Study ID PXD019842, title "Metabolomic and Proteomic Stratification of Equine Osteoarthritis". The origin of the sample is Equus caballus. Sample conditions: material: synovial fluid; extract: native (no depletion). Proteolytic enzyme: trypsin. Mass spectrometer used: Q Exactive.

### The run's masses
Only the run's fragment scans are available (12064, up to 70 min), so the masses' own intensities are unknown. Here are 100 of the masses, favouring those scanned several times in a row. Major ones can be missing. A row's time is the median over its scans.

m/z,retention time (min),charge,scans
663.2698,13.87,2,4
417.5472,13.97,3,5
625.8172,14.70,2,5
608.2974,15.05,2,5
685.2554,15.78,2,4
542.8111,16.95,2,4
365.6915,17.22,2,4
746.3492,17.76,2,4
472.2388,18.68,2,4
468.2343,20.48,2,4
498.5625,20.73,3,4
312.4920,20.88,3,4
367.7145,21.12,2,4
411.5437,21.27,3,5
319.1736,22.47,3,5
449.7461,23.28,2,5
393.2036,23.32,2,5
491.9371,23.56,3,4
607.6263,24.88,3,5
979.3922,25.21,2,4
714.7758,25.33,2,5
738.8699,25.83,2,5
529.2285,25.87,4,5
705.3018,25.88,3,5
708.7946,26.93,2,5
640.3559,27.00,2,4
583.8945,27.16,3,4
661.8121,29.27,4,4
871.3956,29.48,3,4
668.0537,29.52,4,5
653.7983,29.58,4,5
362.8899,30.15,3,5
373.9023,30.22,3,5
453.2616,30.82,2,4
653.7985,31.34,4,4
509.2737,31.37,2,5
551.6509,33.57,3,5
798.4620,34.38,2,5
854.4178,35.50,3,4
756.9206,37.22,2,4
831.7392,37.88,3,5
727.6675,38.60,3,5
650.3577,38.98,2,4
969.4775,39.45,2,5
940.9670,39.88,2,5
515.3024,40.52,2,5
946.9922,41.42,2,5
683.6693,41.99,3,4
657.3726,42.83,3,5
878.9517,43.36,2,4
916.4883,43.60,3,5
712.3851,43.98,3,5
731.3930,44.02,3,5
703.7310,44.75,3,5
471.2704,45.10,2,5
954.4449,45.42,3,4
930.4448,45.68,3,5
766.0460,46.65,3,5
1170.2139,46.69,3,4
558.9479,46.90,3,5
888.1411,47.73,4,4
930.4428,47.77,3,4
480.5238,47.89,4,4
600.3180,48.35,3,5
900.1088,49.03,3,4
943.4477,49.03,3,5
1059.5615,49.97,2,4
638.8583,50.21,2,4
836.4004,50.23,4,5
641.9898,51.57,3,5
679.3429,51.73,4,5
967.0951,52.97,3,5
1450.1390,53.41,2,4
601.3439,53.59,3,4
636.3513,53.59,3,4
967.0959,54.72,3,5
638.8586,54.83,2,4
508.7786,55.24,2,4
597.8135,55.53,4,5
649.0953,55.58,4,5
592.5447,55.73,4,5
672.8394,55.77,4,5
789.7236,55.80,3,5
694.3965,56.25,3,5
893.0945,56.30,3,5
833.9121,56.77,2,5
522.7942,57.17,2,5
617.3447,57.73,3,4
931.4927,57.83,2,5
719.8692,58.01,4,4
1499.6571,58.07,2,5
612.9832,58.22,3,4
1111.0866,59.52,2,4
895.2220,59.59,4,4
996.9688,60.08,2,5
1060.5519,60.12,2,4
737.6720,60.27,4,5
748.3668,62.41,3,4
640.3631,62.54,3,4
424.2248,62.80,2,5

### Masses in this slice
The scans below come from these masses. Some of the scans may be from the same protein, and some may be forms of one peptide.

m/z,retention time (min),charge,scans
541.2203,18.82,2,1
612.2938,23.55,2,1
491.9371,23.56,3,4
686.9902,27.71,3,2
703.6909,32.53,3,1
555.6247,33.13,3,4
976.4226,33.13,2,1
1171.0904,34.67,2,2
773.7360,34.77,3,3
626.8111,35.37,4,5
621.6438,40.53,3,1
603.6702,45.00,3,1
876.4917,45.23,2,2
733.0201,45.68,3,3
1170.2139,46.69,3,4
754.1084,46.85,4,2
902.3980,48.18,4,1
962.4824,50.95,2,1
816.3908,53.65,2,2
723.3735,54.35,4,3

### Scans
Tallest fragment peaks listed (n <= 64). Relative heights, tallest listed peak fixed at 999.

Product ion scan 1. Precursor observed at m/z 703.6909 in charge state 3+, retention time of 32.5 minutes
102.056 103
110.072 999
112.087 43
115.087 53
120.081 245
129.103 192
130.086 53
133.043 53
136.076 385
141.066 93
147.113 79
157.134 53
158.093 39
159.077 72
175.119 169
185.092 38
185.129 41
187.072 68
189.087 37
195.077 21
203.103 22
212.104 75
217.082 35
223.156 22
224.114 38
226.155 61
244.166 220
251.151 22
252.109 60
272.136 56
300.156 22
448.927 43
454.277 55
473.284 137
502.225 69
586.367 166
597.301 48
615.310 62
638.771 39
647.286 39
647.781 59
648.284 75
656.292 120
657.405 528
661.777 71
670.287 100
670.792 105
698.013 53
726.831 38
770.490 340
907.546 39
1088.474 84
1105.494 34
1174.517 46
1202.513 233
Peptide matches:
* ESERLPC[Carbamidomethyl]SENHLALALNR | 0.99
Fragment annotation:
102.056 103 a1
110.072 999 imm H
112.087 43 imm R-NH3
115.087 53 ?
120.081 245 ?
129.103 192 ?
130.086 53 ?
133.043 53 imm C(cam)
136.076 385 ?
141.066 93 ?
147.113 79 ?
157.134 53 int(LA-CO)
158.093 39 y1-NH3
159.077 72 ?
175.119 169 y1
185.092 38 ?
185.129 41 int(LA)
187.072 68 ?
189.087 37 a2
195.077 21 ?
203.103 22 ?
212.104 75 ?
217.082 35 b2
223.156 22 int(HL-CO)
224.114 38 int(NH-CO)
226.155 61 ?
244.166 220 ?
251.151 22 int(HL)
252.109 60 int(NH)
272.136 56 y2-NH3
300.156 22 ?
448.927 43 ?
454.277 55 y8^2
473.284 137 y4
502.225 69 b4
586.367 166 y5
597.301 48 b5-H2O
615.310 62 b5
638.771 39 ?
647.286 39 ?
647.781 59 ?
648.284 75 ?
656.292 120 ?
657.405 528 y6
661.777 71 b11-NH3^2
670.287 100 b11^2
670.792 105 b11^2 isotope
698.013 53 precursor-NH3^3
726.831 38 b12^2
770.490 340 y7
907.546 39 y8
1088.474 84 b9
1105.494 34 ?
1174.517 46 a10
1202.513 233 b10

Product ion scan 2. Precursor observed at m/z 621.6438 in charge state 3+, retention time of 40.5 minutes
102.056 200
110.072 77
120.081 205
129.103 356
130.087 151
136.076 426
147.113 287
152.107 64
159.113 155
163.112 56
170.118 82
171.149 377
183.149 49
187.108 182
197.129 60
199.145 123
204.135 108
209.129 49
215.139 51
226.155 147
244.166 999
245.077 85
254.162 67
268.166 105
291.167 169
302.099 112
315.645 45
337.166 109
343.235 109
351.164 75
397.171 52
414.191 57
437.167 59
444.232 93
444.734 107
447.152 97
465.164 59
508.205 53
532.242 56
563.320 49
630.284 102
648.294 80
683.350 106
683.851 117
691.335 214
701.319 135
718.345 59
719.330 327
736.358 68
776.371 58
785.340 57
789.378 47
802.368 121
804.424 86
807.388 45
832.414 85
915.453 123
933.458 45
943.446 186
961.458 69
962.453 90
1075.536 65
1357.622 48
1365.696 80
Peptide matches: no confident match

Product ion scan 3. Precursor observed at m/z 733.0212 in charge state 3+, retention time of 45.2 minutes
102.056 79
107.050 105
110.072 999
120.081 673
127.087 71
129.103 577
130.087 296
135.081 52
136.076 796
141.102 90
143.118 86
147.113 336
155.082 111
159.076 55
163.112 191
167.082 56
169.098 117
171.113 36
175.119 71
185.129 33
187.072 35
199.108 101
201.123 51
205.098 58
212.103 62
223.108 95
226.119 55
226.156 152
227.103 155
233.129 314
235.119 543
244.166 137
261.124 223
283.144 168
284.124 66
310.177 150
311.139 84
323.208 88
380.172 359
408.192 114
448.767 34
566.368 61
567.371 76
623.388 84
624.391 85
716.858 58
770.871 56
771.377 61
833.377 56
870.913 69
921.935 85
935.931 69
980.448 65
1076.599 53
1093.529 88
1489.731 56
Peptide matches:
* HPYFYGPELLFH[Carbamidomethyl]AEEYK | 0.45
* HPYFYGPELLFHAEE[Carbamidomethyl]YK | 0.15
* HPYFYGPELLFHAE[Carbamidomethyl]EYK | 0.15
Localization is not certain.
Fragment annotation (best match):
102.056 79 imm E
107.050 105 ?
110.072 999 imm H
120.081 673 imm F
127.087 71 int(GP-CO)
129.103 577 y1-H2O
130.087 296 y1-NH3
135.081 52 ?
136.076 796 imm Y
141.102 90 ?
143.118 86 ?
147.113 336 y1
155.082 111 int(GP)
159.076 55 ?
163.112 191 ?
167.082 56 ?
169.098 117 ?
171.113 36 ?
175.119 71 ?
185.129 33 ?
187.072 35 ?
199.108 101 int(PE-CO)
201.123 51 ?
205.098 58 ?
212.103 62 ?
223.108 95 ?
226.119 55 ?
226.156 152 ?
227.103 155 int(PE)
233.129 314 int(PY-CO)
235.119 543 b2
244.166 137 ?
261.124 223 int(PY)
283.144 168 int(YF-CO)
284.124 66 int(GPE)
310.177 150 y2
311.139 84 int(YF)
323.208 88 ?
380.172 359 b3-H2O
408.192 114 y6-H2O^2
448.767 34 ?
566.368 61 ?
567.371 76 ?
623.388 84 ?
624.391 85 ?
716.858 58 y11^2
770.871 56 b12-H2O^2
771.377 61 b12-H2O^2 isotope
833.377 56 y6
870.913 69 b14-H2O^2
921.935 85 ?
935.931 69 ?
980.448 65 y7
1076.599 53 ?
1093.529 88 y8
1489.731 56 y12

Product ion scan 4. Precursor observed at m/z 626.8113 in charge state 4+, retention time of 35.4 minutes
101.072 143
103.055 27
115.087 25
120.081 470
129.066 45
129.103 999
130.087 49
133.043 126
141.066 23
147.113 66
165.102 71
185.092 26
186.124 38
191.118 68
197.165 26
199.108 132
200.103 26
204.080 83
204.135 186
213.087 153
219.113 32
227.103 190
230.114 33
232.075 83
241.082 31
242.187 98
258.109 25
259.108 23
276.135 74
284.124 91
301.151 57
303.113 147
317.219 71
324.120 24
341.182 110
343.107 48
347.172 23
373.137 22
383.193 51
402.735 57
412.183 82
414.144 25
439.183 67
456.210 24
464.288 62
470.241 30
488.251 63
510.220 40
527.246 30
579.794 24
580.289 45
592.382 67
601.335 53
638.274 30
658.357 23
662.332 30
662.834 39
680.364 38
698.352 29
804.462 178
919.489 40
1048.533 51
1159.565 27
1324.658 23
Peptide matches:
* LKPEPDAQC[Carbamidomethyl]AAFQEDPDKFLGK | 0.99
Fragment annotation:
101.072 143 imm Q
103.055 27 ?
115.087 25 ?
120.081 470 imm F
129.066 45 ?
129.103 999 y1-H2O
130.087 49 y1-NH3
133.043 126 imm C(cam)
141.066 23 ?
147.113 66 y1
165.102 71 ?
185.092 26 ?
186.124 38 y2-H2O
191.118 68 ?
197.165 26 ?
199.108 132 ?
200.103 26 ?
204.080 83 ?
204.135 186 y2
213.087 153 ?
219.113 32 ?
227.103 190 ?
230.114 33 ?
232.075 83 ?
241.082 31 ?
242.187 98 b2
258.109 25 ?
259.108 23 ?
276.135 74 ?
284.124 91 int(PDA)
301.151 57 ?
303.113 147 int(C[Carbamidomethyl]AA)
317.219 71 y3
324.120 24 ?
341.182 110 int(PDK)
343.107 48 ?
347.172 23 int(AFQ)
373.137 22 int(QED)
383.193 51 ?
402.735 57 y7^2
412.183 82 int(PDAQ)
414.144 25 ?
439.183 67 int(PEPD)
456.210 24 int(DPDK)
464.288 62 y4
470.241 30 ?
488.251 63 int(PDKF)
510.220 40 int(PEPDA)
527.246 30 ?
579.794 24 y10-H2O^2
580.289 45 y10-NH3^2
592.382 67 y5
601.335 53 int(PDKFL)
638.274 30 ?
658.357 23 int(PDKFLG)
662.332 30 y11^2
662.834 39 y11^2 isotope
680.364 38 b6
698.352 29 ?
804.462 178 y7
919.489 40 y8
1048.533 51 y9
1159.565 27 y10-NH3
1324.658 23 ?

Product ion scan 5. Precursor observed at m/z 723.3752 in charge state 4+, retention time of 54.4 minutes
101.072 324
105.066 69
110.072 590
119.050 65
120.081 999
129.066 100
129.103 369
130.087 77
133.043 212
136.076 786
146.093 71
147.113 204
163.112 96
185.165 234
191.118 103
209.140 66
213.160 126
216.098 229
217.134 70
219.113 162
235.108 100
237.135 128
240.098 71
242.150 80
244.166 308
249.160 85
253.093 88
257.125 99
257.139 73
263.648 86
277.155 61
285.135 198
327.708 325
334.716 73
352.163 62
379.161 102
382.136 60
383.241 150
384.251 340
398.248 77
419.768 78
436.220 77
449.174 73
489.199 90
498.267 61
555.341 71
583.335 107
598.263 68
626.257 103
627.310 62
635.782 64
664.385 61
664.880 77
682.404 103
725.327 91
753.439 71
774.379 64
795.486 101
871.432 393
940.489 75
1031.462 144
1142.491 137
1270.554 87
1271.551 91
Peptide matches:
* HFKGLVLVAFSQYLQQC[Carbamidomethyl]PFEDHVK | 0.99
Fragment annotation:
101.072 324 imm Q
105.066 69 ?
110.072 590 imm H
119.050 65 ?
120.081 999 imm F
129.066 100 ?
129.103 369 y1-H2O
130.087 77 y1-NH3
133.043 212 imm C(cam)
136.076 786 imm Y
146.093 71 ?
147.113 204 y1
163.112 96 ?
185.165 234 int(LV-CO)
191.118 103 int(AF-CO)
209.140 66 int(HV-CO)
213.160 126 int(LV)
216.098 229 int(SQ)
217.134 70 ?
219.113 162 int(AF)
235.108 100 int(FS)
237.135 128 int(HV)
240.098 71 ?
242.150 80 int(LQ)
244.166 308 ?
249.160 85 int(YL-CO)
253.093 88 int(DH)
257.125 99 int(QQ)
257.139 73 a2
263.648 86 ?
277.155 61 int(YL)
285.135 198 b2
327.708 325 ?
334.716 73 ?
352.163 62 int(DHV)
379.161 102 int(SQY)
382.136 60 int(EDH)
383.241 150 y3
384.251 340 ?
398.248 77 b7^2
419.768 78 ?
436.220 77 y7^2
449.174 73 ?
489.199 90 int(PFED)
498.267 61 y4
555.341 71 a5
583.335 107 b5
598.263 68 ?
626.257 103 int(PFEDH)
627.310 62 y5
635.782 64 y10-NH3^2
664.385 61 b12^2
664.880 77 b12^2 isotope
682.404 103 b6
725.327 91 int(PFEDHV)
753.439 71 ?
774.379 64 y6
795.486 101 b7
871.432 393 y7
940.489 75 ?
1031.462 144 y8
1142.491 137 y9-NH3
1270.554 87 y10-NH3
1271.551 91 y10-NH3 isotope

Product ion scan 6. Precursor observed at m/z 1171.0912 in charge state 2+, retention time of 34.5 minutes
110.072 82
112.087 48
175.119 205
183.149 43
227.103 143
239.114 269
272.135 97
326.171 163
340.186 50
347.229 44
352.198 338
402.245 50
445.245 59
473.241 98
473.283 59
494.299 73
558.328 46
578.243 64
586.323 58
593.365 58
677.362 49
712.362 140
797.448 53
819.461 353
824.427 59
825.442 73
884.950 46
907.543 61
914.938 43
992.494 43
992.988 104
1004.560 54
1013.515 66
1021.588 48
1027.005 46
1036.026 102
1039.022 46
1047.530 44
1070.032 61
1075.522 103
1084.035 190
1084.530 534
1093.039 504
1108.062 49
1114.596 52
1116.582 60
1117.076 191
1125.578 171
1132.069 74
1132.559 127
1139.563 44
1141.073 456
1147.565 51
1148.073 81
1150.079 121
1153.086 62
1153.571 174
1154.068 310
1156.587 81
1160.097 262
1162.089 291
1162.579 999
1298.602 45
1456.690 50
Peptide matches:
* LPESERLPC[Carbamidomethyl]SENHLALALNR plus a sodium ion in place of a proton (+21.982 Da), site not determined | 0.40
Fragment annotation:
110.072 82 imm H
112.087 48 imm R-NH3
175.119 205 y1
183.149 43 a2
227.103 143 ?
239.114 269 ?
272.135 97 y2-NH3
326.171 163 ?
340.186 50 b3
347.229 44 ?
352.198 338 ?
402.245 50 y3
445.245 59 ?
473.241 98 ?
473.283 59 y4
494.299 73 ?
558.328 46 ?
578.243 64 b5
586.323 58 ?
593.365 58 ?
677.362 49 ?
712.362 140 ?
797.448 53 ?
819.461 353 ?
824.427 59 ?
825.442 73 ?
884.950 46 ?
907.543 61 y8
914.938 43 ?
992.494 43 y17-H2O^2
992.988 104 y17-NH3^2
1004.560 54 y9-NH3
1013.515 66 ?
1021.588 48 y9
1027.005 46 b18^2
1036.026 102 ?
1039.022 46 ?
1047.530 44 ?
1070.032 61 ?
1075.522 103 b19-NH3^2
1084.035 190 b19^2
1084.530 534 ?
1093.039 504 ?
1108.062 49 ?
1114.596 52 ?
1116.582 60 ?
1117.076 191 ?
1125.578 171 ?
1132.069 74 ?
1132.559 127 ?
1139.563 44 ?
1141.073 456 ?
1147.565 51 ?
1148.073 81 ?
1150.079 121 ?
1153.086 62 ?
1153.571 174 ?
1154.068 310 ?
1156.587 81 ?
1160.097 262 ?
1162.089 291 precursor-H2O^2
1162.579 999 precursor-NH3^2
1298.602 45 ?
1456.690 50 ?

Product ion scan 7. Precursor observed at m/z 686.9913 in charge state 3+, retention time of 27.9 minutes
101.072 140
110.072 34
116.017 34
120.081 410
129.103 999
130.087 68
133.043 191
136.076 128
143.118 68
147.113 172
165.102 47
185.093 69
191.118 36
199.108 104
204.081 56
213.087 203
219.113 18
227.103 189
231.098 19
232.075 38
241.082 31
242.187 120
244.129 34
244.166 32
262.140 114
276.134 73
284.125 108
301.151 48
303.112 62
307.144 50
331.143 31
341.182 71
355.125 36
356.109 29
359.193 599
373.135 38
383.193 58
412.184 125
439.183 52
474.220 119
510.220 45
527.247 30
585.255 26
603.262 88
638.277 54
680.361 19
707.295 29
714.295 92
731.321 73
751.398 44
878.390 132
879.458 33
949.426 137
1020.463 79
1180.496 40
Compared with scan 4, this peptide measures about 445.26 Da lighter. Recurring here: scan 4's b2, b6 and y1. Shifted by that mass: scan 4's y7 to 359.193 (y3 here), y8 to 474.220 (y4 here), y9 to 603.262 (y5 here).
Peptide matches:
* LKPEPDAQC[Carbamidomethyl]AAFQEDPDK | 0.99
Fragment annotation:
101.072 140 imm Q
110.072 34 ?
116.017 34 ?
120.081 410 imm F
129.103 999 y1-H2O
130.087 68 y1-NH3
133.043 191 imm C(cam)
136.076 128 ?
143.118 68 ?
147.113 172 y1
165.102 47 ?
185.093 69 int(PD-CO)
191.118 36 int(AF-CO)
199.108 104 int(PE-CO)
204.081 56 int(C[Carbamidomethyl]A-CO)
213.087 203 int(PD)
219.113 18 int(AF)
227.103 189 int(PE)
231.098 19 ?
232.075 38 int(C[Carbamidomethyl]A)
241.082 31 ?
242.187 120 b2
244.129 34 y2-H2O
244.166 32 ?
262.140 114 y2
276.134 73 int(FQ)
284.125 108 int(PDA)
301.151 48 ?
303.112 62 int(C[Carbamidomethyl]AA)
307.144 50 ?
331.143 31 ?
341.182 71 y3-H2O
355.125 36 int(QED-H2O)
356.109 29 ?
359.193 599 y3
373.135 38 int(QED)
383.193 58 ?
412.184 125 int(PDAQ)
439.183 52 int(PEPD)
474.220 119 y4
510.220 45 int(PEPDA)
527.247 30 ?
585.255 26 y5-H2O
603.262 88 y5
638.277 54 int(PEPDAQ)
680.361 19 b6
707.295 29 ?
714.295 92 y6-NH3
731.321 73 y6
751.398 44 b7
878.390 132 y7
879.458 33 b8
949.426 137 y8
1020.463 79 y9
1180.496 40 y10

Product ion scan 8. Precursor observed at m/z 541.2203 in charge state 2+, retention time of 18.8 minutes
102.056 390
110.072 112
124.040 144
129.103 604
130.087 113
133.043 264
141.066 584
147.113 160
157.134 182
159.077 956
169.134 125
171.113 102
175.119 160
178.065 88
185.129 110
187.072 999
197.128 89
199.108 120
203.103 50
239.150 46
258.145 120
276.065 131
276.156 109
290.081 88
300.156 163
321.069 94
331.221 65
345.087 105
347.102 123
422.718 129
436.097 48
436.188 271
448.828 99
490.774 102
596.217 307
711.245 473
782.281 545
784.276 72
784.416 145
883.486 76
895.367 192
Peptide matches:
* GELADC[Carbamidomethyl]C[Carbamidomethyl]EK | 0.99
Fragment annotation:
102.056 390 imm E
110.072 112 ?
124.040 144 ?
129.103 604 y1-H2O
130.087 113 y1-NH3
133.043 264 imm C(cam)
141.066 584 ?
147.113 160 y1
157.134 182 int(LA-CO)
159.077 956 a2
169.134 125 ?
171.113 102 ?
175.119 160 ?
178.065 88 ?
185.129 110 int(LA)
187.072 999 b2
197.128 89 ?
199.108 120 ?
203.103 50 ?
239.150 46 ?
258.145 120 y2-H2O
276.065 131 int(DC[Carbamidomethyl])
276.156 109 y2
290.081 88 int(C[Carbamidomethyl]E)
300.156 163 b3
321.069 94 int(C[Carbamidomethyl]C[Carbamidomethyl])
331.221 65 ?
345.087 105 ?
347.102 123 int(ADC[Carbamidomethyl])
422.718 129 ?
436.097 48 int(DC[Carbamidomethyl]C[Carbamidomethyl])
436.188 271 y3
448.828 99 ?
490.774 102 ?
596.217 307 y4
711.245 473 y5
782.281 545 y6
784.276 72 ?
784.416 145 ?
883.486 76 ?
895.367 192 y7

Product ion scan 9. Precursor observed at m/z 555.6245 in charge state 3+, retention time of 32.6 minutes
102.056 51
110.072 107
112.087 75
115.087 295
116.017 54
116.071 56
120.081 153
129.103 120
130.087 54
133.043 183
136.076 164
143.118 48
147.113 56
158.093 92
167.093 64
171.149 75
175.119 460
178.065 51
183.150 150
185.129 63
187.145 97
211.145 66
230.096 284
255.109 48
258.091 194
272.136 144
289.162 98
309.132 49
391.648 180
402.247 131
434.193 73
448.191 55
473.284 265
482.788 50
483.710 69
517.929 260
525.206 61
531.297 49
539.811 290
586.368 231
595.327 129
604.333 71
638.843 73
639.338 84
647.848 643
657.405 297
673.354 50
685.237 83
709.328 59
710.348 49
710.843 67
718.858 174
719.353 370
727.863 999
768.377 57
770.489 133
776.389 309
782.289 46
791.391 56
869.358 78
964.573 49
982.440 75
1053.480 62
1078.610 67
Against scan 1, the neutral mass is about 444.20 Da lighter. The peaks in common include that scan's y1, y4, y5, y6 and y7. Moved by the same mass, divided by the ion's charge: scan 1's b11^2 to 448.191 (b7^2 here).
Peptide matches:
* LPC[Carbamidomethyl]SENH[Carbamidomethyl]LALALNR | 0.90
Fragment annotation:
102.056 51 imm E
110.072 107 imm H
112.087 75 imm R-NH3
115.087 295 ?
116.017 54 ?
116.071 56 ?
120.081 153 ?
129.103 120 ?
130.087 54 ?
133.043 183 imm C(cam)
136.076 164 ?
143.118 48 ?
147.113 56 ?
158.093 92 y1-NH3
167.093 64 ?
171.149 75 ?
175.119 460 y1
178.065 51 ?
183.150 150 a2
185.129 63 int(LA)
187.145 97 ?
211.145 66 b2
230.096 284 int(PC[Carbamidomethyl]-CO)
255.109 48 ?
258.091 194 int(PC[Carbamidomethyl])
272.136 144 y2-NH3
289.162 98 y2
309.132 49 int(NH[Carbamidomethyl])
391.648 180 ?
402.247 131 y3
434.193 73 ?
448.191 55 b7^2
473.284 265 y4
482.788 50 y8^2
483.710 69 ?
517.929 260 y13^3
525.206 61 int(SENH[Carbamidomethyl])
531.297 49 y9-NH3^2
539.811 290 y9^2
586.368 231 y5
595.327 129 y10-H2O^2
604.333 71 y10^2
638.843 73 y11-H2O^2
639.338 84 y11-NH3^2
647.848 643 y11^2
657.405 297 y6
673.354 50 ?
685.237 83 ?
709.328 59 ?
710.348 49 ?
710.843 67 ?
718.858 174 y12-H2O^2
719.353 370 y12-NH3^2
727.863 999 y12^2
768.377 57 ?
770.489 133 y7
776.389 309 y13^2
782.289 46 int(PC[Carbamidomethyl]SENH[Carbamidomethyl])
791.391 56 ?
869.358 78 ?
964.573 49 y8
982.440 75 ?
1053.480 62 ?
1078.610 67 y9

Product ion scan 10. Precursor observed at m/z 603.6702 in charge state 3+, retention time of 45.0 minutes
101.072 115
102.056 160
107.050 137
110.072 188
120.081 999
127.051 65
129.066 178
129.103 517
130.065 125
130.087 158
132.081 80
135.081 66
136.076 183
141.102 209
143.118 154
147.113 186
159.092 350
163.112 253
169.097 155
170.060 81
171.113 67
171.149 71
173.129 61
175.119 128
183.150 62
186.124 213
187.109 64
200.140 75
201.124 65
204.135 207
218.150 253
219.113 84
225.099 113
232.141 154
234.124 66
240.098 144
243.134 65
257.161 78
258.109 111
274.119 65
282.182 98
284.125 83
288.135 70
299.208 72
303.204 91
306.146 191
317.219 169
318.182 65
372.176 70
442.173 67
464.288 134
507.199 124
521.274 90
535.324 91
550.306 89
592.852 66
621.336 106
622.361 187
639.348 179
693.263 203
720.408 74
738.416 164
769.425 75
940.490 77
Peptide matches:
* EQLK[Carbamidomethyl]TVLGNFSAFVAK | 0.55
Fragment annotation:
101.072 115 imm Q
102.056 160 a1
107.050 137 ?
110.072 188 ?
120.081 999 imm F
127.051 65 ?
129.066 178 ?
129.103 517 y1-H2O
130.065 125 ?
130.087 158 y1-NH3
132.081 80 ?
135.081 66 ?
136.076 183 ?
141.102 209 ?
143.118 154 ?
147.113 186 y1
159.092 350 ?
163.112 253 ?
169.097 155 ?
170.060 81 ?
171.113 67 ?
171.149 71 ?
173.129 61 ?
175.119 128 ?
183.150 62 ?
186.124 213 ?
187.109 64 ?
200.140 75 y2-H2O
201.124 65 y2-NH3
204.135 207 ?
218.150 253 y2
219.113 84 ?
225.099 113 ?
232.141 154 ?
234.124 66 ?
240.098 144 b2-H2O
243.134 65 ?
257.161 78 ?
258.109 111 b2
274.119 65 ?
282.182 98 ?
284.125 83 ?
288.135 70 int(FSA-H2O)
299.208 72 y3-H2O
303.204 91 ?
306.146 191 int(FSA)
317.219 169 y3
318.182 65 int(AFV)
372.176 70 ?
442.173 67 ?
464.288 134 y4
507.199 124 ?
521.274 90 ?
535.324 91 y5
550.306 89 ?
592.852 66 ?
621.336 106 ?
622.361 187 y6
639.348 179 b5-H2O
693.263 203 ?
720.408 74 ?
738.416 164 b6-H2O
769.425 75 y7
940.490 77 y9

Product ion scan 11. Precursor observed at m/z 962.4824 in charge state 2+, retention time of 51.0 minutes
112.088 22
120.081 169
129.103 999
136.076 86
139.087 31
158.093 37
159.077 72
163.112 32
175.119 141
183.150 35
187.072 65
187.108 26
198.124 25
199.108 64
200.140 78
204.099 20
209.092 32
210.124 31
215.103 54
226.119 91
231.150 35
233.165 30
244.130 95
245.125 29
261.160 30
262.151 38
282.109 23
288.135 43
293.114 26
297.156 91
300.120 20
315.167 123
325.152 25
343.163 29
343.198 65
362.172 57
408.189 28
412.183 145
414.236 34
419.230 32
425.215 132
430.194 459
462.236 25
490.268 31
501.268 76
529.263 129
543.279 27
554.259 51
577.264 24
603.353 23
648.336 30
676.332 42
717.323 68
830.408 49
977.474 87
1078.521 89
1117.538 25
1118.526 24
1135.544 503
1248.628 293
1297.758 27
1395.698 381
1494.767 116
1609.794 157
Peptide matches:
* DAKDVFLGTFLYEYSR | 0.99
Fragment annotation:
112.088 22 imm R-NH3
120.081 169 imm F
129.103 999 ?
136.076 86 imm Y
139.087 31 ?
158.093 37 y1-NH3
159.077 72 a2
163.112 32 ?
175.119 141 y1
183.150 35 ?
187.072 65 b2
187.108 26 int(DV-CO)
198.124 25 ?
199.108 64 ?
200.140 78 int(AK)
204.099 20 ?
209.092 32 ?
210.124 31 ?
215.103 54 int(DV)
226.119 91 ?
231.150 35 ?
233.165 30 int(FL-CO)
244.130 95 int(KD)
245.125 29 y2-NH3
261.160 30 int(FL)
262.151 38 y2
282.109 23 ?
288.135 43 ?
293.114 26 int(YE)
297.156 91 b3-H2O
300.120 20 ?
315.167 123 b3
325.152 25 ?
343.163 29 ?
343.198 65 int(KDV)
362.172 57 int(DVF)
408.189 28 y3-NH3
412.183 145 b4-H2O
414.236 34 int(AKDV)
419.230 32 int(FLGT)
425.215 132 y3
430.194 459 b4
462.236 25 ?
490.268 31 int(KDVF)
501.268 76 a5
529.263 129 b5
543.279 27 ?
554.259 51 y4
577.264 24 ?
603.353 23 ?
648.336 30 a6
676.332 42 b6
717.323 68 y5
830.408 49 y6
977.474 87 y7
1078.521 89 y8
1117.538 25 y9-H2O
1118.526 24 y9-NH3
1135.544 503 y9
1248.628 293 y10
1297.758 27 ?
1395.698 381 y11
1494.767 116 y12
1609.794 157 y13

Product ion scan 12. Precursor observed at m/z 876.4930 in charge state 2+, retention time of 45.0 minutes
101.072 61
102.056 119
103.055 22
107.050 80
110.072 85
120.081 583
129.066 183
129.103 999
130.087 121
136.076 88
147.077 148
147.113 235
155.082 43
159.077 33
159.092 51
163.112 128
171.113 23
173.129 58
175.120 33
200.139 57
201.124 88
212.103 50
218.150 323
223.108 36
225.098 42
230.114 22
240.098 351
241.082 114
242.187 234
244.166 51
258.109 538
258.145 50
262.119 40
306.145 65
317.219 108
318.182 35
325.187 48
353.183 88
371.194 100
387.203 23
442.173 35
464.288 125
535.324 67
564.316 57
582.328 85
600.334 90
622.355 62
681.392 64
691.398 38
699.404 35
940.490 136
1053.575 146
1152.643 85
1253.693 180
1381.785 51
Peptide matches:
* EQLKTVLGNFSAFVAK | 0.99
Fragment annotation:
101.072 61 imm Q
102.056 119 a1
103.055 22 ?
107.050 80 ?
110.072 85 ?
120.081 583 imm F
129.066 183 ?
129.103 999 y1-H2O
130.087 121 y1-NH3
136.076 88 ?
147.077 148 ?
147.113 235 y1
155.082 43 ?
159.077 33 int(SA)
159.092 51 ?
163.112 128 ?
171.113 23 int(LG)
173.129 58 ?
175.120 33 ?
200.139 57 y2-H2O
201.124 88 y2-NH3
212.103 50 ?
218.150 323 y2
223.108 36 ?
225.098 42 ?
230.114 22 a2
240.098 351 b2-H2O
241.082 114 b2-NH3
242.187 234 int(LK)
244.166 51 ?
258.109 538 b2
258.145 50 ?
262.119 40 int(NF)
306.145 65 int(FSA)
317.219 108 y3
318.182 35 int(AFV)
325.187 48 ?
353.183 88 b3-H2O
371.194 100 b3
387.203 23 ?
442.173 35 ?
464.288 125 y4
535.324 67 y5
564.316 57 ?
582.328 85 b5-H2O
600.334 90 b5
622.355 62 y6
681.392 64 b6-H2O
691.398 38 y13^2
699.404 35 b6
940.490 136 y9
1053.575 146 y10
1152.643 85 y11
1253.693 180 y12
1381.785 51 y13

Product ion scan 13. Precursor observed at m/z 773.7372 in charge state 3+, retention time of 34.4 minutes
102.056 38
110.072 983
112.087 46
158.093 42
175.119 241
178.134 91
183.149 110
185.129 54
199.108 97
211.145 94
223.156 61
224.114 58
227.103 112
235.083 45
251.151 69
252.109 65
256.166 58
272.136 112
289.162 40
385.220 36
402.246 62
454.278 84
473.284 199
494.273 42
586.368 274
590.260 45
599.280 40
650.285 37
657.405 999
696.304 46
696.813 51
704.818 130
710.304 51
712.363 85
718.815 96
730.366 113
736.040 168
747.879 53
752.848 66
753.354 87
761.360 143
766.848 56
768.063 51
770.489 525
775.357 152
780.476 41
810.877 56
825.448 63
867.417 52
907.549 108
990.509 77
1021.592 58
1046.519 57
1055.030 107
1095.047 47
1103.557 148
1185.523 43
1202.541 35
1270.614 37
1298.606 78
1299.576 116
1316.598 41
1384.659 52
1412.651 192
Against scan 1, this peptide measures about 210.14 Da heavier. The peaks in common include scan 1's y1, y4, y5, y6, y7, y8 and y8^2. Shifted by that mass, divided by the ion's charge: scan 1's b4 to 712.363 (b6 here), b5 to 825.448 (b7 here), b9 to 1298.606 (b11 here), b10 to 1412.651 (b12 here), b11^2 to 775.357 (b13^2 here).
Peptide matches:
* LPESERLPC[Carbamidomethyl]SENHLALALNR | 0.99
Fragment annotation:
102.056 38 imm E
110.072 983 imm H
112.087 46 imm R-NH3
158.093 42 y1-NH3
175.119 241 y1
178.134 91 ?
183.149 110 a2
185.129 54 int(LA)
199.108 97 int(PE-CO)
211.145 94 b2
223.156 61 int(HL-CO)
224.114 58 int(NH-CO)
227.103 112 int(PE)
235.083 45 ?
251.151 69 int(HL)
252.109 65 int(NH)
256.166 58 int(ALA)
272.136 112 y2-NH3
289.162 40 y2
385.220 36 y3-NH3
402.246 62 y3
454.278 84 y8^2
473.284 199 y4
494.273 42 ?
586.368 274 y5
590.260 45 ?
599.280 40 int(PESER)
650.285 37 ?
657.405 999 y6
696.304 46 ?
696.813 51 ?
704.818 130 ?
710.304 51 ?
712.363 85 b6
718.815 96 ?
730.366 113 ?
736.040 168 y19^3
747.879 53 y13^2
752.848 66 ?
753.354 87 ?
761.360 143 ?
766.848 56 b13-NH3^2
768.063 51 precursor-NH3^3
770.489 525 y7
775.357 152 b13^2
780.476 41 ?
810.877 56 ?
825.448 63 b7
867.417 52 b15^2
907.549 108 y8
990.509 77 y17^2
1021.592 58 y9
1046.519 57 y18-NH3^2
1055.030 107 y18^2
1095.047 47 y19-NH3^2
1103.557 148 y19^2
1185.523 43 ?
1202.541 35 ?
1270.614 37 a11
1298.606 78 b11
1299.576 116 ?
1316.598 41 ?
1384.659 52 a12
1412.651 192 b12

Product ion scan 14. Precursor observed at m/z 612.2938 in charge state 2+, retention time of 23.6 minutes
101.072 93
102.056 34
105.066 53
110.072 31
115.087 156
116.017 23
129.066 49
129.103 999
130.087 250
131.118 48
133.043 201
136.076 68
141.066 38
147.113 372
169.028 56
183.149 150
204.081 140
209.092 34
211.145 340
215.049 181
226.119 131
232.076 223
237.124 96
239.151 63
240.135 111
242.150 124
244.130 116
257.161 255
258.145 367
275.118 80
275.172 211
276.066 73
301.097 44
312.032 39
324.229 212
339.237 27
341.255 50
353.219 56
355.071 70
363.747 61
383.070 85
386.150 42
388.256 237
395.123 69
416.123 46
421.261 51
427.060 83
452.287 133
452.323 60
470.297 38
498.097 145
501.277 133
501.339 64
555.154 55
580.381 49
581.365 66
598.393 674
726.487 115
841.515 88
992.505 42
Peptide matches:
* AC[Carbamidomethyl]C[Trioxidation]DKPLLQK | 0.90
Fragment annotation:
101.072 93 imm Q
102.056 34 ?
105.066 53 ?
110.072 31 ?
115.087 156 ?
116.017 23 ?
129.066 49 ?
129.103 999 y1-H2O
130.087 250 y1-NH3
131.118 48 ?
133.043 201 imm C(cam)
136.076 68 ?
141.066 38 ?
147.113 372 y1
169.028 56 ?
183.149 150 int(PL-CO)
204.081 140 a2
209.092 34 ?
211.145 340 int(PL)
215.049 181 ?
226.119 131 ?
232.076 223 b2
237.124 96 ?
239.151 63 ?
240.135 111 ?
242.150 124 int(LQ)
244.130 116 int(DK)
257.161 255 y2-H2O
258.145 367 y2-NH3
275.118 80 ?
275.172 211 y2
276.066 73 ?
301.097 44 ?
312.032 39 int(C[Carbamidomethyl]C[Trioxidation])
324.229 212 int(PLL)
339.237 27 int(KPL)
341.255 50 ?
353.219 56 ?
355.071 70 a3
363.747 61 y6^2
383.070 85 b3
386.150 42 ?
388.256 237 y3
395.123 69 int(C[Trioxidation]DK)
416.123 46 ?
421.261 51 y7^2
427.060 83 int(C[Carbamidomethyl]C[Trioxidation]D)
452.287 133 int(PLLQ)
452.323 60 int(KPLL)
470.297 38 ?
498.097 145 b4
501.277 133 ?
501.339 64 y4
555.154 55 int(C[Carbamidomethyl]C[Trioxidation]DK)
580.381 49 ?
581.365 66 y5-NH3
598.393 674 y5
726.487 115 y6
841.515 88 y7
992.505 42 y8

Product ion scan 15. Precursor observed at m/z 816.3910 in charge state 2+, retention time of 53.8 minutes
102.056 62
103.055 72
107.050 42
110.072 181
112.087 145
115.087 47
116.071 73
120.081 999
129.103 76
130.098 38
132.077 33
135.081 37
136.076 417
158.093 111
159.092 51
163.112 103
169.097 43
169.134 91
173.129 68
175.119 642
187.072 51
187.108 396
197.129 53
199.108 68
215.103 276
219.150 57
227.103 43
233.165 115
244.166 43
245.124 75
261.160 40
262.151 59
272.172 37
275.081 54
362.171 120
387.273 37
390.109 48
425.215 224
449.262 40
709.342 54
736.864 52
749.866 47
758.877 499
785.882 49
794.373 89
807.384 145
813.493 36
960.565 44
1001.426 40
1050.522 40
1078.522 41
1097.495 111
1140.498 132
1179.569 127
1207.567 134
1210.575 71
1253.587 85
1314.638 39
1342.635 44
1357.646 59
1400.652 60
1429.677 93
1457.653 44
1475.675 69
Compared with scan 11, the neutral mass is about 292.18 Da lighter. Recurring here: that scan's y1, y2 and y3.
Peptide matches:
* DVFLGTFLYEYSR and a sodium ion in place of a proton (+21.982 Da), position not fixed by the fragments | 0.90
Fragment annotation:
102.056 62 ?
103.055 72 ?
107.050 42 ?
110.072 181 ?
112.087 145 imm R-NH3
115.087 47 ?
116.071 73 ?
120.081 999 imm F
129.103 76 ?
130.098 38 ?
132.077 33 ?
135.081 37 ?
136.076 417 imm Y
158.093 111 y1-NH3
159.092 51 ?
163.112 103 ?
169.097 43 ?
169.134 91 ?
173.129 68 ?
175.119 642 y1
187.072 51 ?
187.108 396 a2
197.129 53 ?
199.108 68 ?
215.103 276 b2
219.150 57 ?
227.103 43 ?
233.165 115 int(FL-CO)
244.166 43 ?
245.124 75 y2-NH3
261.160 40 int(FL)
262.151 59 y2
272.172 37 ?
275.081 54 ?
362.171 120 b3
387.273 37 ?
390.109 48 ?
425.215 224 y3
449.262 40 ?
709.342 54 y11^2
736.864 52 ?
749.866 47 y12-H2O^2
758.877 499 y12^2
785.882 49 ?
794.373 89 ?
807.384 145 precursor-H2O^2
813.493 36 ?
960.565 44 ?
1001.426 40 ?
1050.522 40 ?
1078.522 41 ?
1097.495 111 ?
1140.498 132 y9-NH3
1179.569 127 a10
1207.567 134 b10
1210.575 71 ?
1253.587 85 y10-NH3
1314.638 39 ?
1342.635 44 ?
1357.646 59 ?
1400.652 60 y11-NH3
1429.677 93 ?
1457.653 44 b12
1475.675 69 ?

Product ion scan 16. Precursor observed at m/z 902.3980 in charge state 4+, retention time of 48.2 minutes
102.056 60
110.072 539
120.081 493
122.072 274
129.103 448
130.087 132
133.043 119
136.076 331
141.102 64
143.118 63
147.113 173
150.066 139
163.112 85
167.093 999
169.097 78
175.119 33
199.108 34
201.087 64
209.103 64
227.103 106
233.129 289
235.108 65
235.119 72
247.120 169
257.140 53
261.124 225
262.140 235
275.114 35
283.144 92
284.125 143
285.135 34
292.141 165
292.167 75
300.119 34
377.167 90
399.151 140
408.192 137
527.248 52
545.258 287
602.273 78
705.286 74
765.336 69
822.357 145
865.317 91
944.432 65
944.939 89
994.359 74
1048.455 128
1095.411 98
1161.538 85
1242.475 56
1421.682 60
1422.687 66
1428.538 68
Peptide matches:
* H[Carbamidomethyl]PYFYGPELLFHAEEYKADFTEC[Carbamidomethyl]C[Carbamidomethyl]PADDK | 0.55
* [Carbamidomethyl]-HPYFYGPELLFHAEEYKADFTEC[Carbamidomethyl]C[Carbamidomethyl]PADDK | 0.15
Localization is not certain.
Fragment annotation (best match):
102.056 60 imm E
110.072 539 imm H
120.081 493 imm F
122.072 274 ?
129.103 448 y1-H2O
130.087 132 y1-NH3
133.043 119 imm C(cam)
136.076 331 imm Y
141.102 64 int(PA-CO)
143.118 63 ?
147.113 173 y1
150.066 139 ?
163.112 85 ?
167.093 999 a1
169.097 78 int(PA)
175.119 33 ?
199.108 34 int(PE-CO)
201.087 64 int(AE)
209.103 64 int(HA)
227.103 106 int(PE)
233.129 289 int(PY-CO)
235.108 65 ?
235.119 72 ?
247.120 169 ?
257.140 53 int(FH-CO)
261.124 225 int(PY)
262.140 235 y2
275.114 35 ?
283.144 92 ?
284.125 143 int(GPE)
285.135 34 int(FH)
292.141 165 b2
292.167 75 int(YK)
300.119 34 ?
377.167 90 y3
399.151 140 int(PADD)
408.192 137 int(PYF)
527.248 52 y5-H2O
545.258 287 y5
602.273 78 b4
705.286 74 y6
765.336 69 b5
822.357 145 b6
865.317 91 y7
944.432 65 b15^2
944.939 89 b15^2 isotope
994.359 74 y8
1048.455 128 b8
1095.411 98 y9
1161.538 85 b9
1242.475 56 y10
1421.682 60 b11
1422.687 66 b11 isotope
1428.538 68 y12

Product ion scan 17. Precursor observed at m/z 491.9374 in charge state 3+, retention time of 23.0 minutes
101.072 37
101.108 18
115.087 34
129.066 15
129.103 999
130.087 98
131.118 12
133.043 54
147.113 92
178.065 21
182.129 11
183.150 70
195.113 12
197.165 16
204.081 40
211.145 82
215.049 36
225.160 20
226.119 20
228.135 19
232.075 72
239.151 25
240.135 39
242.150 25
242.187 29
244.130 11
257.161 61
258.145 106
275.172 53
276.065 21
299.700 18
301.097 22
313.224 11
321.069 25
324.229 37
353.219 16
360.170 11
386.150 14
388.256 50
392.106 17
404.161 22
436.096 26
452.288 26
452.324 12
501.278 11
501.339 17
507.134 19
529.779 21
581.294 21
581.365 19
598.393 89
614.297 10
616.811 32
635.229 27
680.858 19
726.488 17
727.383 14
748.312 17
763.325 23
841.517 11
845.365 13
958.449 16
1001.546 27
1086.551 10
Against scan 14, this peptide measures about 250.22 Da heavier. Recurring here: scan 14's y1, y2, y3, y4, y5, y6 and y7. Shifted by that mass: that scan's b4 to 748.312 (b6 here).
Peptide matches:
* LKAC[Carbamidomethyl]C[Carbamidomethyl]DKPLLQK | 0.99
Fragment annotation:
101.072 37 imm Q
101.108 18 imm K
115.087 34 ?
129.066 15 ?
129.103 999 y1-H2O
130.087 98 y1-NH3
131.118 12 ?
133.043 54 imm C(cam)
147.113 92 y1
178.065 21 ?
182.129 11 ?
183.150 70 ?
195.113 12 ?
197.165 16 ?
204.081 40 ?
211.145 82 ?
215.049 36 ?
225.160 20 b2-NH3
226.119 20 ?
228.135 19 ?
232.075 72 ?
239.151 25 ?
240.135 39 ?
242.150 25 ?
242.187 29 b2
244.130 11 ?
257.161 61 y2-H2O
258.145 106 y2-NH3
275.172 53 y2
276.065 21 ?
299.700 18 y5^2
301.097 22 ?
313.224 11 b3
321.069 25 ?
324.229 37 int(PLL)
353.219 16 ?
360.170 11 int(KAC[Carbamidomethyl])
386.150 14 ?
388.256 50 y3
392.106 17 int(AC[Carbamidomethyl]C[Carbamidomethyl])
404.161 22 int(C[Carbamidomethyl]DK)
436.096 26 int(C[Carbamidomethyl]C[Carbamidomethyl]D)
452.288 26 int(PLLQ)
452.324 12 int(KPLL)
501.278 11 y8^2
501.339 17 y4
507.134 19 int(AC[Carbamidomethyl]C[Carbamidomethyl]D)
529.779 21 ?
581.294 21 y9^2
581.365 19 y5-NH3
598.393 89 y5
614.297 10 ?
616.811 32 y10^2
635.229 27 ?
680.858 19 y11^2
726.488 17 y6
727.383 14 ?
748.312 17 b6
763.325 23 ?
841.517 11 y7
845.365 13 ?
958.449 16 ?
1001.546 27 y8
1086.551 10 b9

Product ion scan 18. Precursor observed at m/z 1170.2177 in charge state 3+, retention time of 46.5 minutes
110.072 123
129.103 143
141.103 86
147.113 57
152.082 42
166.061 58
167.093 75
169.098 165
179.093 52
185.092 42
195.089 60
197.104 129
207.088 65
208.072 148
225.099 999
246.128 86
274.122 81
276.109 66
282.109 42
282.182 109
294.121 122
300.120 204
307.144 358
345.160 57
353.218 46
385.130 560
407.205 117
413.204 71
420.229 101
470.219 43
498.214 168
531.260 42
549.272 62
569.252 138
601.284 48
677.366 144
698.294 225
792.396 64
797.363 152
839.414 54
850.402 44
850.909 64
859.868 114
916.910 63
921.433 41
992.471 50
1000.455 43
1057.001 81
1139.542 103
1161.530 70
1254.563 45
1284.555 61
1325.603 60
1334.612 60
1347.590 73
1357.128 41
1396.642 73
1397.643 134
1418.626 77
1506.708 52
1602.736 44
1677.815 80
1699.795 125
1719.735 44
Peptide matches:
* SHC[Carbamidomethyl]IAEVKEDDLPSDLPALAADFAEDKEIC[Carbamidomethyl]K with a sodium ion in place of a proton (+21.982 Da) (unlocalised) | 0.90
Fragment annotation:
110.072 123 imm H
129.103 143 y1-H2O
141.103 86 int(PA-CO)
147.113 57 y1
152.082 42 ?
166.061 58 ?
167.093 75 ?
169.098 165 int(PA)
179.093 52 ?
185.092 42 int(PS)
195.089 60 ?
197.104 129 a2
207.088 65 b2-H2O
208.072 148 ?
225.099 999 b2
246.128 86 int(C[Carbamidomethyl]I-CO)
274.122 81 int(C[Carbamidomethyl]I)
276.109 66 ?
282.109 42 ?
282.182 109 int(LPA)
294.121 122 ?
300.120 204 ?
307.144 358 y2
345.160 57 int(C[Carbamidomethyl]IA)
353.218 46 int(PALA)
385.130 560 b3
407.205 117 ?
413.204 71 int(DLPS)
420.229 101 y3
470.219 43 a4
498.214 168 b4
531.260 42 y4-H2O
549.272 62 y4
569.252 138 b5
601.284 48 ?
677.366 144 y5
698.294 225 b6
792.396 64 y6
797.363 152 b7
839.414 54 y15^2
850.402 44 ?
850.909 64 ?
859.868 114 b15^2
916.910 63 ?
921.433 41 y7
992.471 50 y8
1000.455 43 b18^2
1057.001 81 b19^2
1139.542 103 y9
1161.530 70 ?
1254.563 45 y10
1284.555 61 b11
1325.603 60 y11
1334.612 60 ?
1347.590 73 ?
1357.128 41 ?
1396.642 73 y12
1397.643 134 b12
1418.626 77 ?
1506.708 52 ?
1602.736 44 ?
1677.815 80 y15
1699.795 125 ?
1719.735 44 ?

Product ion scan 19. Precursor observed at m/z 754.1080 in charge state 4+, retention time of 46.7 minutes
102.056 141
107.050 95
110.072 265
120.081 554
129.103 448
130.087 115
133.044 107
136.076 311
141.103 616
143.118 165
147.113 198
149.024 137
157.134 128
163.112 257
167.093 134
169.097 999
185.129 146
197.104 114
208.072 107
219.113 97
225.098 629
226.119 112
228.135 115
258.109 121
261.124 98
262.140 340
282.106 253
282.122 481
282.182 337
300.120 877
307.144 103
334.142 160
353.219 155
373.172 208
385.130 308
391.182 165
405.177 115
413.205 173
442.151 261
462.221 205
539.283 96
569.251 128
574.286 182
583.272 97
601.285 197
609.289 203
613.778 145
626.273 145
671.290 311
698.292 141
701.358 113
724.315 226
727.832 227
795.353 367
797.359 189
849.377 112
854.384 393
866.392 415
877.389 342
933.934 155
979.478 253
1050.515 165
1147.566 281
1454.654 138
Peptide matches:
* SHC[Carbamidomethyl]IAEVK[Carbamidomethyl]EDDLPSDLPALAADFAEDK | 0.30
* SHC[Carbamidomethyl]IAEVKE[Carbamidomethyl]DDLPSDLPALAADFAEDK | 0.25
* SHC[Carbamidomethyl]IAEVKED[Carbamidomethyl]DLPSDLPALAADFAEDK | 0.15
Localization is not certain.
Fragment annotation (best match):
102.056 141 imm E
107.050 95 ?
110.072 265 imm H
120.081 554 imm F
129.103 448 y1-H2O
130.087 115 y1-NH3
133.044 107 imm C(cam)
136.076 311 ?
141.103 616 int(PA-CO)
143.118 165 ?
147.113 198 y1
149.024 137 ?
157.134 128 int(IA-CO)
163.112 257 ?
167.093 134 ?
169.097 999 int(PA)
185.129 146 int(IA)
197.104 114 a2
208.072 107 ?
219.113 97 int(FA)
225.098 629 b2
226.119 112 ?
228.135 115 ?
258.109 121 int(AAD)
261.124 98 ?
262.140 340 y2
282.106 253 ?
282.122 481 ?
282.182 337 int(LPA)
300.120 877 int(PSD)
307.144 103 ?
334.142 160 int(ADF)
353.219 155 int(PALA)
373.172 208 y3-H2O
385.130 308 b3
391.182 165 y3
405.177 115 int(AADF)
413.205 173 int(DLPS)
442.151 261 ?
462.221 205 y4
539.283 96 int(PALAAD)
569.251 128 b5
574.286 182 y11^2
583.272 97 ?
601.285 197 ?
609.289 203 y5
613.778 145 b10^2
626.273 145 ?
671.290 311 b11^2
698.292 141 b6
701.358 113 ?
724.315 226 y6
727.832 227 b12^2
795.353 367 y7
797.359 189 b7
849.377 112 ?
854.384 393 ?
866.392 415 y8
877.389 342 b15^2
933.934 155 b16^2
979.478 253 y9
1050.515 165 y10
1147.566 281 y11
1454.654 138 b12

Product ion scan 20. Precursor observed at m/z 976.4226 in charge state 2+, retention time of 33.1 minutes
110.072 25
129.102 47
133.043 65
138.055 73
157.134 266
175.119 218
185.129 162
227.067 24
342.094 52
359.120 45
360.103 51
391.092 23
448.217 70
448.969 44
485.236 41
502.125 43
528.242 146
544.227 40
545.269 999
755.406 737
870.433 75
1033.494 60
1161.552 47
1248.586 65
Peptide matches:
* AIEDDC[Carbamidomethyl]SQYDPIPGSER | 0.99
Fragment annotation:
110.072 25 ?
129.102 47 ?
133.043 65 imm C(cam)
138.055 73 ?
157.134 266 a2
175.119 218 y1
185.129 162 b2
227.067 24 ?
342.094 52 int(EDD-H2O)
359.120 45 ?
360.103 51 int(EDD)
391.092 23 int(DDC[Carbamidomethyl])
448.217 70 y4
448.969 44 ?
485.236 41 ?
502.125 43 ?
528.242 146 y5-NH3
544.227 40 b5
545.269 999 y5
755.406 737 y7
870.433 75 y8
1033.494 60 y9
1161.552 47 y10
1248.586 65 y11

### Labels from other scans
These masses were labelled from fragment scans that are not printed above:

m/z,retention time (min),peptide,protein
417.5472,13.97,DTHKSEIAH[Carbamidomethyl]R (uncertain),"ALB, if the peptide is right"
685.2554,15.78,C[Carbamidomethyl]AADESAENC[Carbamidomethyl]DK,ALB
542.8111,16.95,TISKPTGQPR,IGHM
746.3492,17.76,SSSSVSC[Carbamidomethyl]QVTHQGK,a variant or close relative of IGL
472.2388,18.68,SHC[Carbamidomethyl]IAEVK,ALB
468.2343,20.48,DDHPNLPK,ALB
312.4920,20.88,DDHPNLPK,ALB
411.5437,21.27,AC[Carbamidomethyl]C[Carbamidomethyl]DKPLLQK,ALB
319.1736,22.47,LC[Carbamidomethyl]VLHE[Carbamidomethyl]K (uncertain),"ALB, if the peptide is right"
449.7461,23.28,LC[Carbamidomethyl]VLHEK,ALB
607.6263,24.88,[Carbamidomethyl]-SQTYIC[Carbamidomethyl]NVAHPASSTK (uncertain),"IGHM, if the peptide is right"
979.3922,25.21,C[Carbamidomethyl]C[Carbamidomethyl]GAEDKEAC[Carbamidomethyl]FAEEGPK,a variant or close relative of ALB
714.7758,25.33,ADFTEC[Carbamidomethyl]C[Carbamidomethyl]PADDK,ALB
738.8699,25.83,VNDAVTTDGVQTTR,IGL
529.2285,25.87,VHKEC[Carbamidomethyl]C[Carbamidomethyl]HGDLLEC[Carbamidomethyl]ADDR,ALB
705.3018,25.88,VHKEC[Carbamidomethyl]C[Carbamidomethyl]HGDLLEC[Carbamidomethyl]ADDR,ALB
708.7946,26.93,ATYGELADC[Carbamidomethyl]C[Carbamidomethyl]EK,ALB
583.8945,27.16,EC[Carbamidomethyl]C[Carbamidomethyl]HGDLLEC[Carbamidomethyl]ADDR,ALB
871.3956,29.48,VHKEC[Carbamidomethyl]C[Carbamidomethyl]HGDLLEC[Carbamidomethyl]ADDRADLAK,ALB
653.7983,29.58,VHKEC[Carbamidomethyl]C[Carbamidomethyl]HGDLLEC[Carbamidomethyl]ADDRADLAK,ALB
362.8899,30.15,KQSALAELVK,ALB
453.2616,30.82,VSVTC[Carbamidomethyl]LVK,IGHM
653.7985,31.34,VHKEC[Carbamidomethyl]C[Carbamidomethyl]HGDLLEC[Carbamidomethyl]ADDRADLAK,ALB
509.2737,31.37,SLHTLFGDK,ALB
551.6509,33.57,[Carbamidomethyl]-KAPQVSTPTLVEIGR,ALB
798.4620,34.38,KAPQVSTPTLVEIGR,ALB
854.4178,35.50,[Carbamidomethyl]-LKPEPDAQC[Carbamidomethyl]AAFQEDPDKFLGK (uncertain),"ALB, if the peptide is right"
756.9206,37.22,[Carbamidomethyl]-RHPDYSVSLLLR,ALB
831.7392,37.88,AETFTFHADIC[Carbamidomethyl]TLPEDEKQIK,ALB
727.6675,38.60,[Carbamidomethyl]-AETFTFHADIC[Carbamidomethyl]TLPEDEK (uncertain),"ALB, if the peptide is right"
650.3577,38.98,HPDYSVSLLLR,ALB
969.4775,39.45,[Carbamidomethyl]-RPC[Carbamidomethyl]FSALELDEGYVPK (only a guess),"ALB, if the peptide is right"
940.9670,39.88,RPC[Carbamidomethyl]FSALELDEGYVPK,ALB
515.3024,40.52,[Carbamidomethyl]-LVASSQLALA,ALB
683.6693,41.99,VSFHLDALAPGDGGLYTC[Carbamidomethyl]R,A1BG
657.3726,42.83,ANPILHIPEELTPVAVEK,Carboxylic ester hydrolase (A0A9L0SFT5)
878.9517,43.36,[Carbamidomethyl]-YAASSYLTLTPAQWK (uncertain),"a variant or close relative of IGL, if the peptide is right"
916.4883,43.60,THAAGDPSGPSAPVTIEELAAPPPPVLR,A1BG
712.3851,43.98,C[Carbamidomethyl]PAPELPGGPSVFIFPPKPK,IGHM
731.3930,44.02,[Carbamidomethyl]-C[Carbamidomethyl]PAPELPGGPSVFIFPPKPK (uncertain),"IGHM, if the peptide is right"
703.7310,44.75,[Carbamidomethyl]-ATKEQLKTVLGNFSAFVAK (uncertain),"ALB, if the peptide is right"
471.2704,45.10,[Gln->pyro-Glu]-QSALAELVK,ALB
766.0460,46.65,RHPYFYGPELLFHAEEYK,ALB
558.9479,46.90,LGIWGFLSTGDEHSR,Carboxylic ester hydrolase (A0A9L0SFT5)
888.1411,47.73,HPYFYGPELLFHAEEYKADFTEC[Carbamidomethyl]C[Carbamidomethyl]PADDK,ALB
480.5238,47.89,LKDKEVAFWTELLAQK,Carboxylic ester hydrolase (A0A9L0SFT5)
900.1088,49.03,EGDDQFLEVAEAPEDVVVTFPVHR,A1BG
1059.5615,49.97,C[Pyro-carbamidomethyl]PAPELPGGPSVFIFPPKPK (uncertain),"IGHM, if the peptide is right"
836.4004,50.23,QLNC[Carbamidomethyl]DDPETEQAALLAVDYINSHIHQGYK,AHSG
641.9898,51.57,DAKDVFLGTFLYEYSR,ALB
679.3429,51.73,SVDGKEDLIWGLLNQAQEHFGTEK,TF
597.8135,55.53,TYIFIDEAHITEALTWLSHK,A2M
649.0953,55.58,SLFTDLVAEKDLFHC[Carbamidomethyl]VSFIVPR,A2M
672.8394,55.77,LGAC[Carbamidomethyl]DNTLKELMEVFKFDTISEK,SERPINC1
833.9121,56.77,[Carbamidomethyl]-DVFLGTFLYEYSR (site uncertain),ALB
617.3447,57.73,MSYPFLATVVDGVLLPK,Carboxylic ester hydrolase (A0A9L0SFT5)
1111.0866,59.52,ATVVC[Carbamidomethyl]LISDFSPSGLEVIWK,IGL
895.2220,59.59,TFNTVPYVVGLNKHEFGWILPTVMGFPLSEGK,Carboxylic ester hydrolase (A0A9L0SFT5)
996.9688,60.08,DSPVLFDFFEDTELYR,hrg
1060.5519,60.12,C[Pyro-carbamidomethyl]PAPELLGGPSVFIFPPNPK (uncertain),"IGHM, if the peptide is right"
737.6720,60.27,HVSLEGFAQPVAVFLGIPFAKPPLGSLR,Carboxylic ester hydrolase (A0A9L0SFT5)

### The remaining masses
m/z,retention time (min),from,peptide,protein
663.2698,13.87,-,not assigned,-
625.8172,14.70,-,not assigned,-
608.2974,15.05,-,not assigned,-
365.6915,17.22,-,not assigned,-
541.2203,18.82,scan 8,GELADC[Carbamidomethyl]C[Carbamidomethyl]EK,ALB
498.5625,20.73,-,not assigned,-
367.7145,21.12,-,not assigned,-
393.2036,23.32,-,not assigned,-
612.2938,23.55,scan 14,AC[Carbamidomethyl]C[Trioxidation]DKPLLQK,ALB
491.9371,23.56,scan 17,LKAC[Carbamidomethyl]C[Carbamidomethyl]DKPLLQK,ALB
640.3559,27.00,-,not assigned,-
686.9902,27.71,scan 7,LKPEPDAQC[Carbamidomethyl]AAFQEDPDK,ALB
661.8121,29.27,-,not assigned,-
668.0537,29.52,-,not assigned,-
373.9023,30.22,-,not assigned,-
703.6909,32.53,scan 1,ESERLPC[Carbamidomethyl]SENHLALALNR,ALB
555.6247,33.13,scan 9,LPC[Carbamidomethyl]SENH[Carbamidomethyl]LALALNR,ALB
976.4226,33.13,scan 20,AIEDDC[Carbamidomethyl]SQYDPIPGSER,C8A
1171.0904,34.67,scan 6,LPESERLPC[Carbamidomethyl]SENHLALALNR with a sodium ion in place of a proton (+21.982 Da) (unlocalised) (only a guess),"ALB, if the peptide is right"
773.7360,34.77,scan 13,LPESERLPC[Carbamidomethyl]SENHLALALNR,ALB
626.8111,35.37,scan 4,LKPEPDAQC[Carbamidomethyl]AAFQEDPDKFLGK,ALB
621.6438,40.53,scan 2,not assigned,-
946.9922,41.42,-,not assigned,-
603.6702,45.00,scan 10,EQLK[Carbamidomethyl]TVLGNFSAFVAK (uncertain),"ALB, if the peptide is right"
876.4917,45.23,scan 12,EQLKTVLGNFSAFVAK,ALB
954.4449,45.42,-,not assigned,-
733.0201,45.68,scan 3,HPYFYGPELLFH[Carbamidomethyl]AEEYK (only a guess),"ALB, if the peptide is right"
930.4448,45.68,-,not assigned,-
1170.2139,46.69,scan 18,SHC[Carbamidomethyl]IAEVKEDDLPSDLPALAADFAEDKEIC[Carbamidomethyl]K with a sodium ion in place of a proton (+21.982 Da) (unlocalised),ALB
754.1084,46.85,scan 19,SHC[Carbamidomethyl]IAEVK[Carbamidomethyl]EDDLPSDLPALAADFAEDK (only a guess),"ALB, if the peptide is right"
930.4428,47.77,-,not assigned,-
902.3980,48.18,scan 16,H[Carbamidomethyl]PYFYGPELLFHAEEYKADFTEC[Carbamidomethyl]C[Carbamidomethyl]PADDK (uncertain),"ALB, if the peptide is right"
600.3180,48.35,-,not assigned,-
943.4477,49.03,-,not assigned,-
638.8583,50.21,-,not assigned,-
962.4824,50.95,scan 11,DAKDVFLGTFLYEYSR,ALB
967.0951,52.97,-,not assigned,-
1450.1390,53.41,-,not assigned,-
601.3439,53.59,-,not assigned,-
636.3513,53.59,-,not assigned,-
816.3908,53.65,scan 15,"DVFLGTFLYEYSR, carrying a sodium ion in place of a proton (+21.982 Da) at an undetermined site",ALB
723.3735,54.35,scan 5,HFKGLVLVAFSQYLQQC[Carbamidomethyl]PFEDHVK,ALB
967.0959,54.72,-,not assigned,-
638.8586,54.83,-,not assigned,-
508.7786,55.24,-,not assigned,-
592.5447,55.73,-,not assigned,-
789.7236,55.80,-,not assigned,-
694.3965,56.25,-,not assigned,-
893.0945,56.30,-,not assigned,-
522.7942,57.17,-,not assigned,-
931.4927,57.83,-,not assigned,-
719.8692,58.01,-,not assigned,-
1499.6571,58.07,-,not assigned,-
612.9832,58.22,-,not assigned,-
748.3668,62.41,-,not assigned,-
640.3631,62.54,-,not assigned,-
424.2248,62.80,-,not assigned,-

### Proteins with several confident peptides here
- Scans 1, 4, 5, 7, 8, 9, 11, 12, 13, 14, 15, 17 and 18: 13 peptides of Albumin (ALB, P35747). These scans cover residues 42-65, 109-117, 139-160, 298-340, 344-359, 463-482 and 565-580 of its 607 residues. Scans 3, 6, 10, 16 and 19 may belong here too.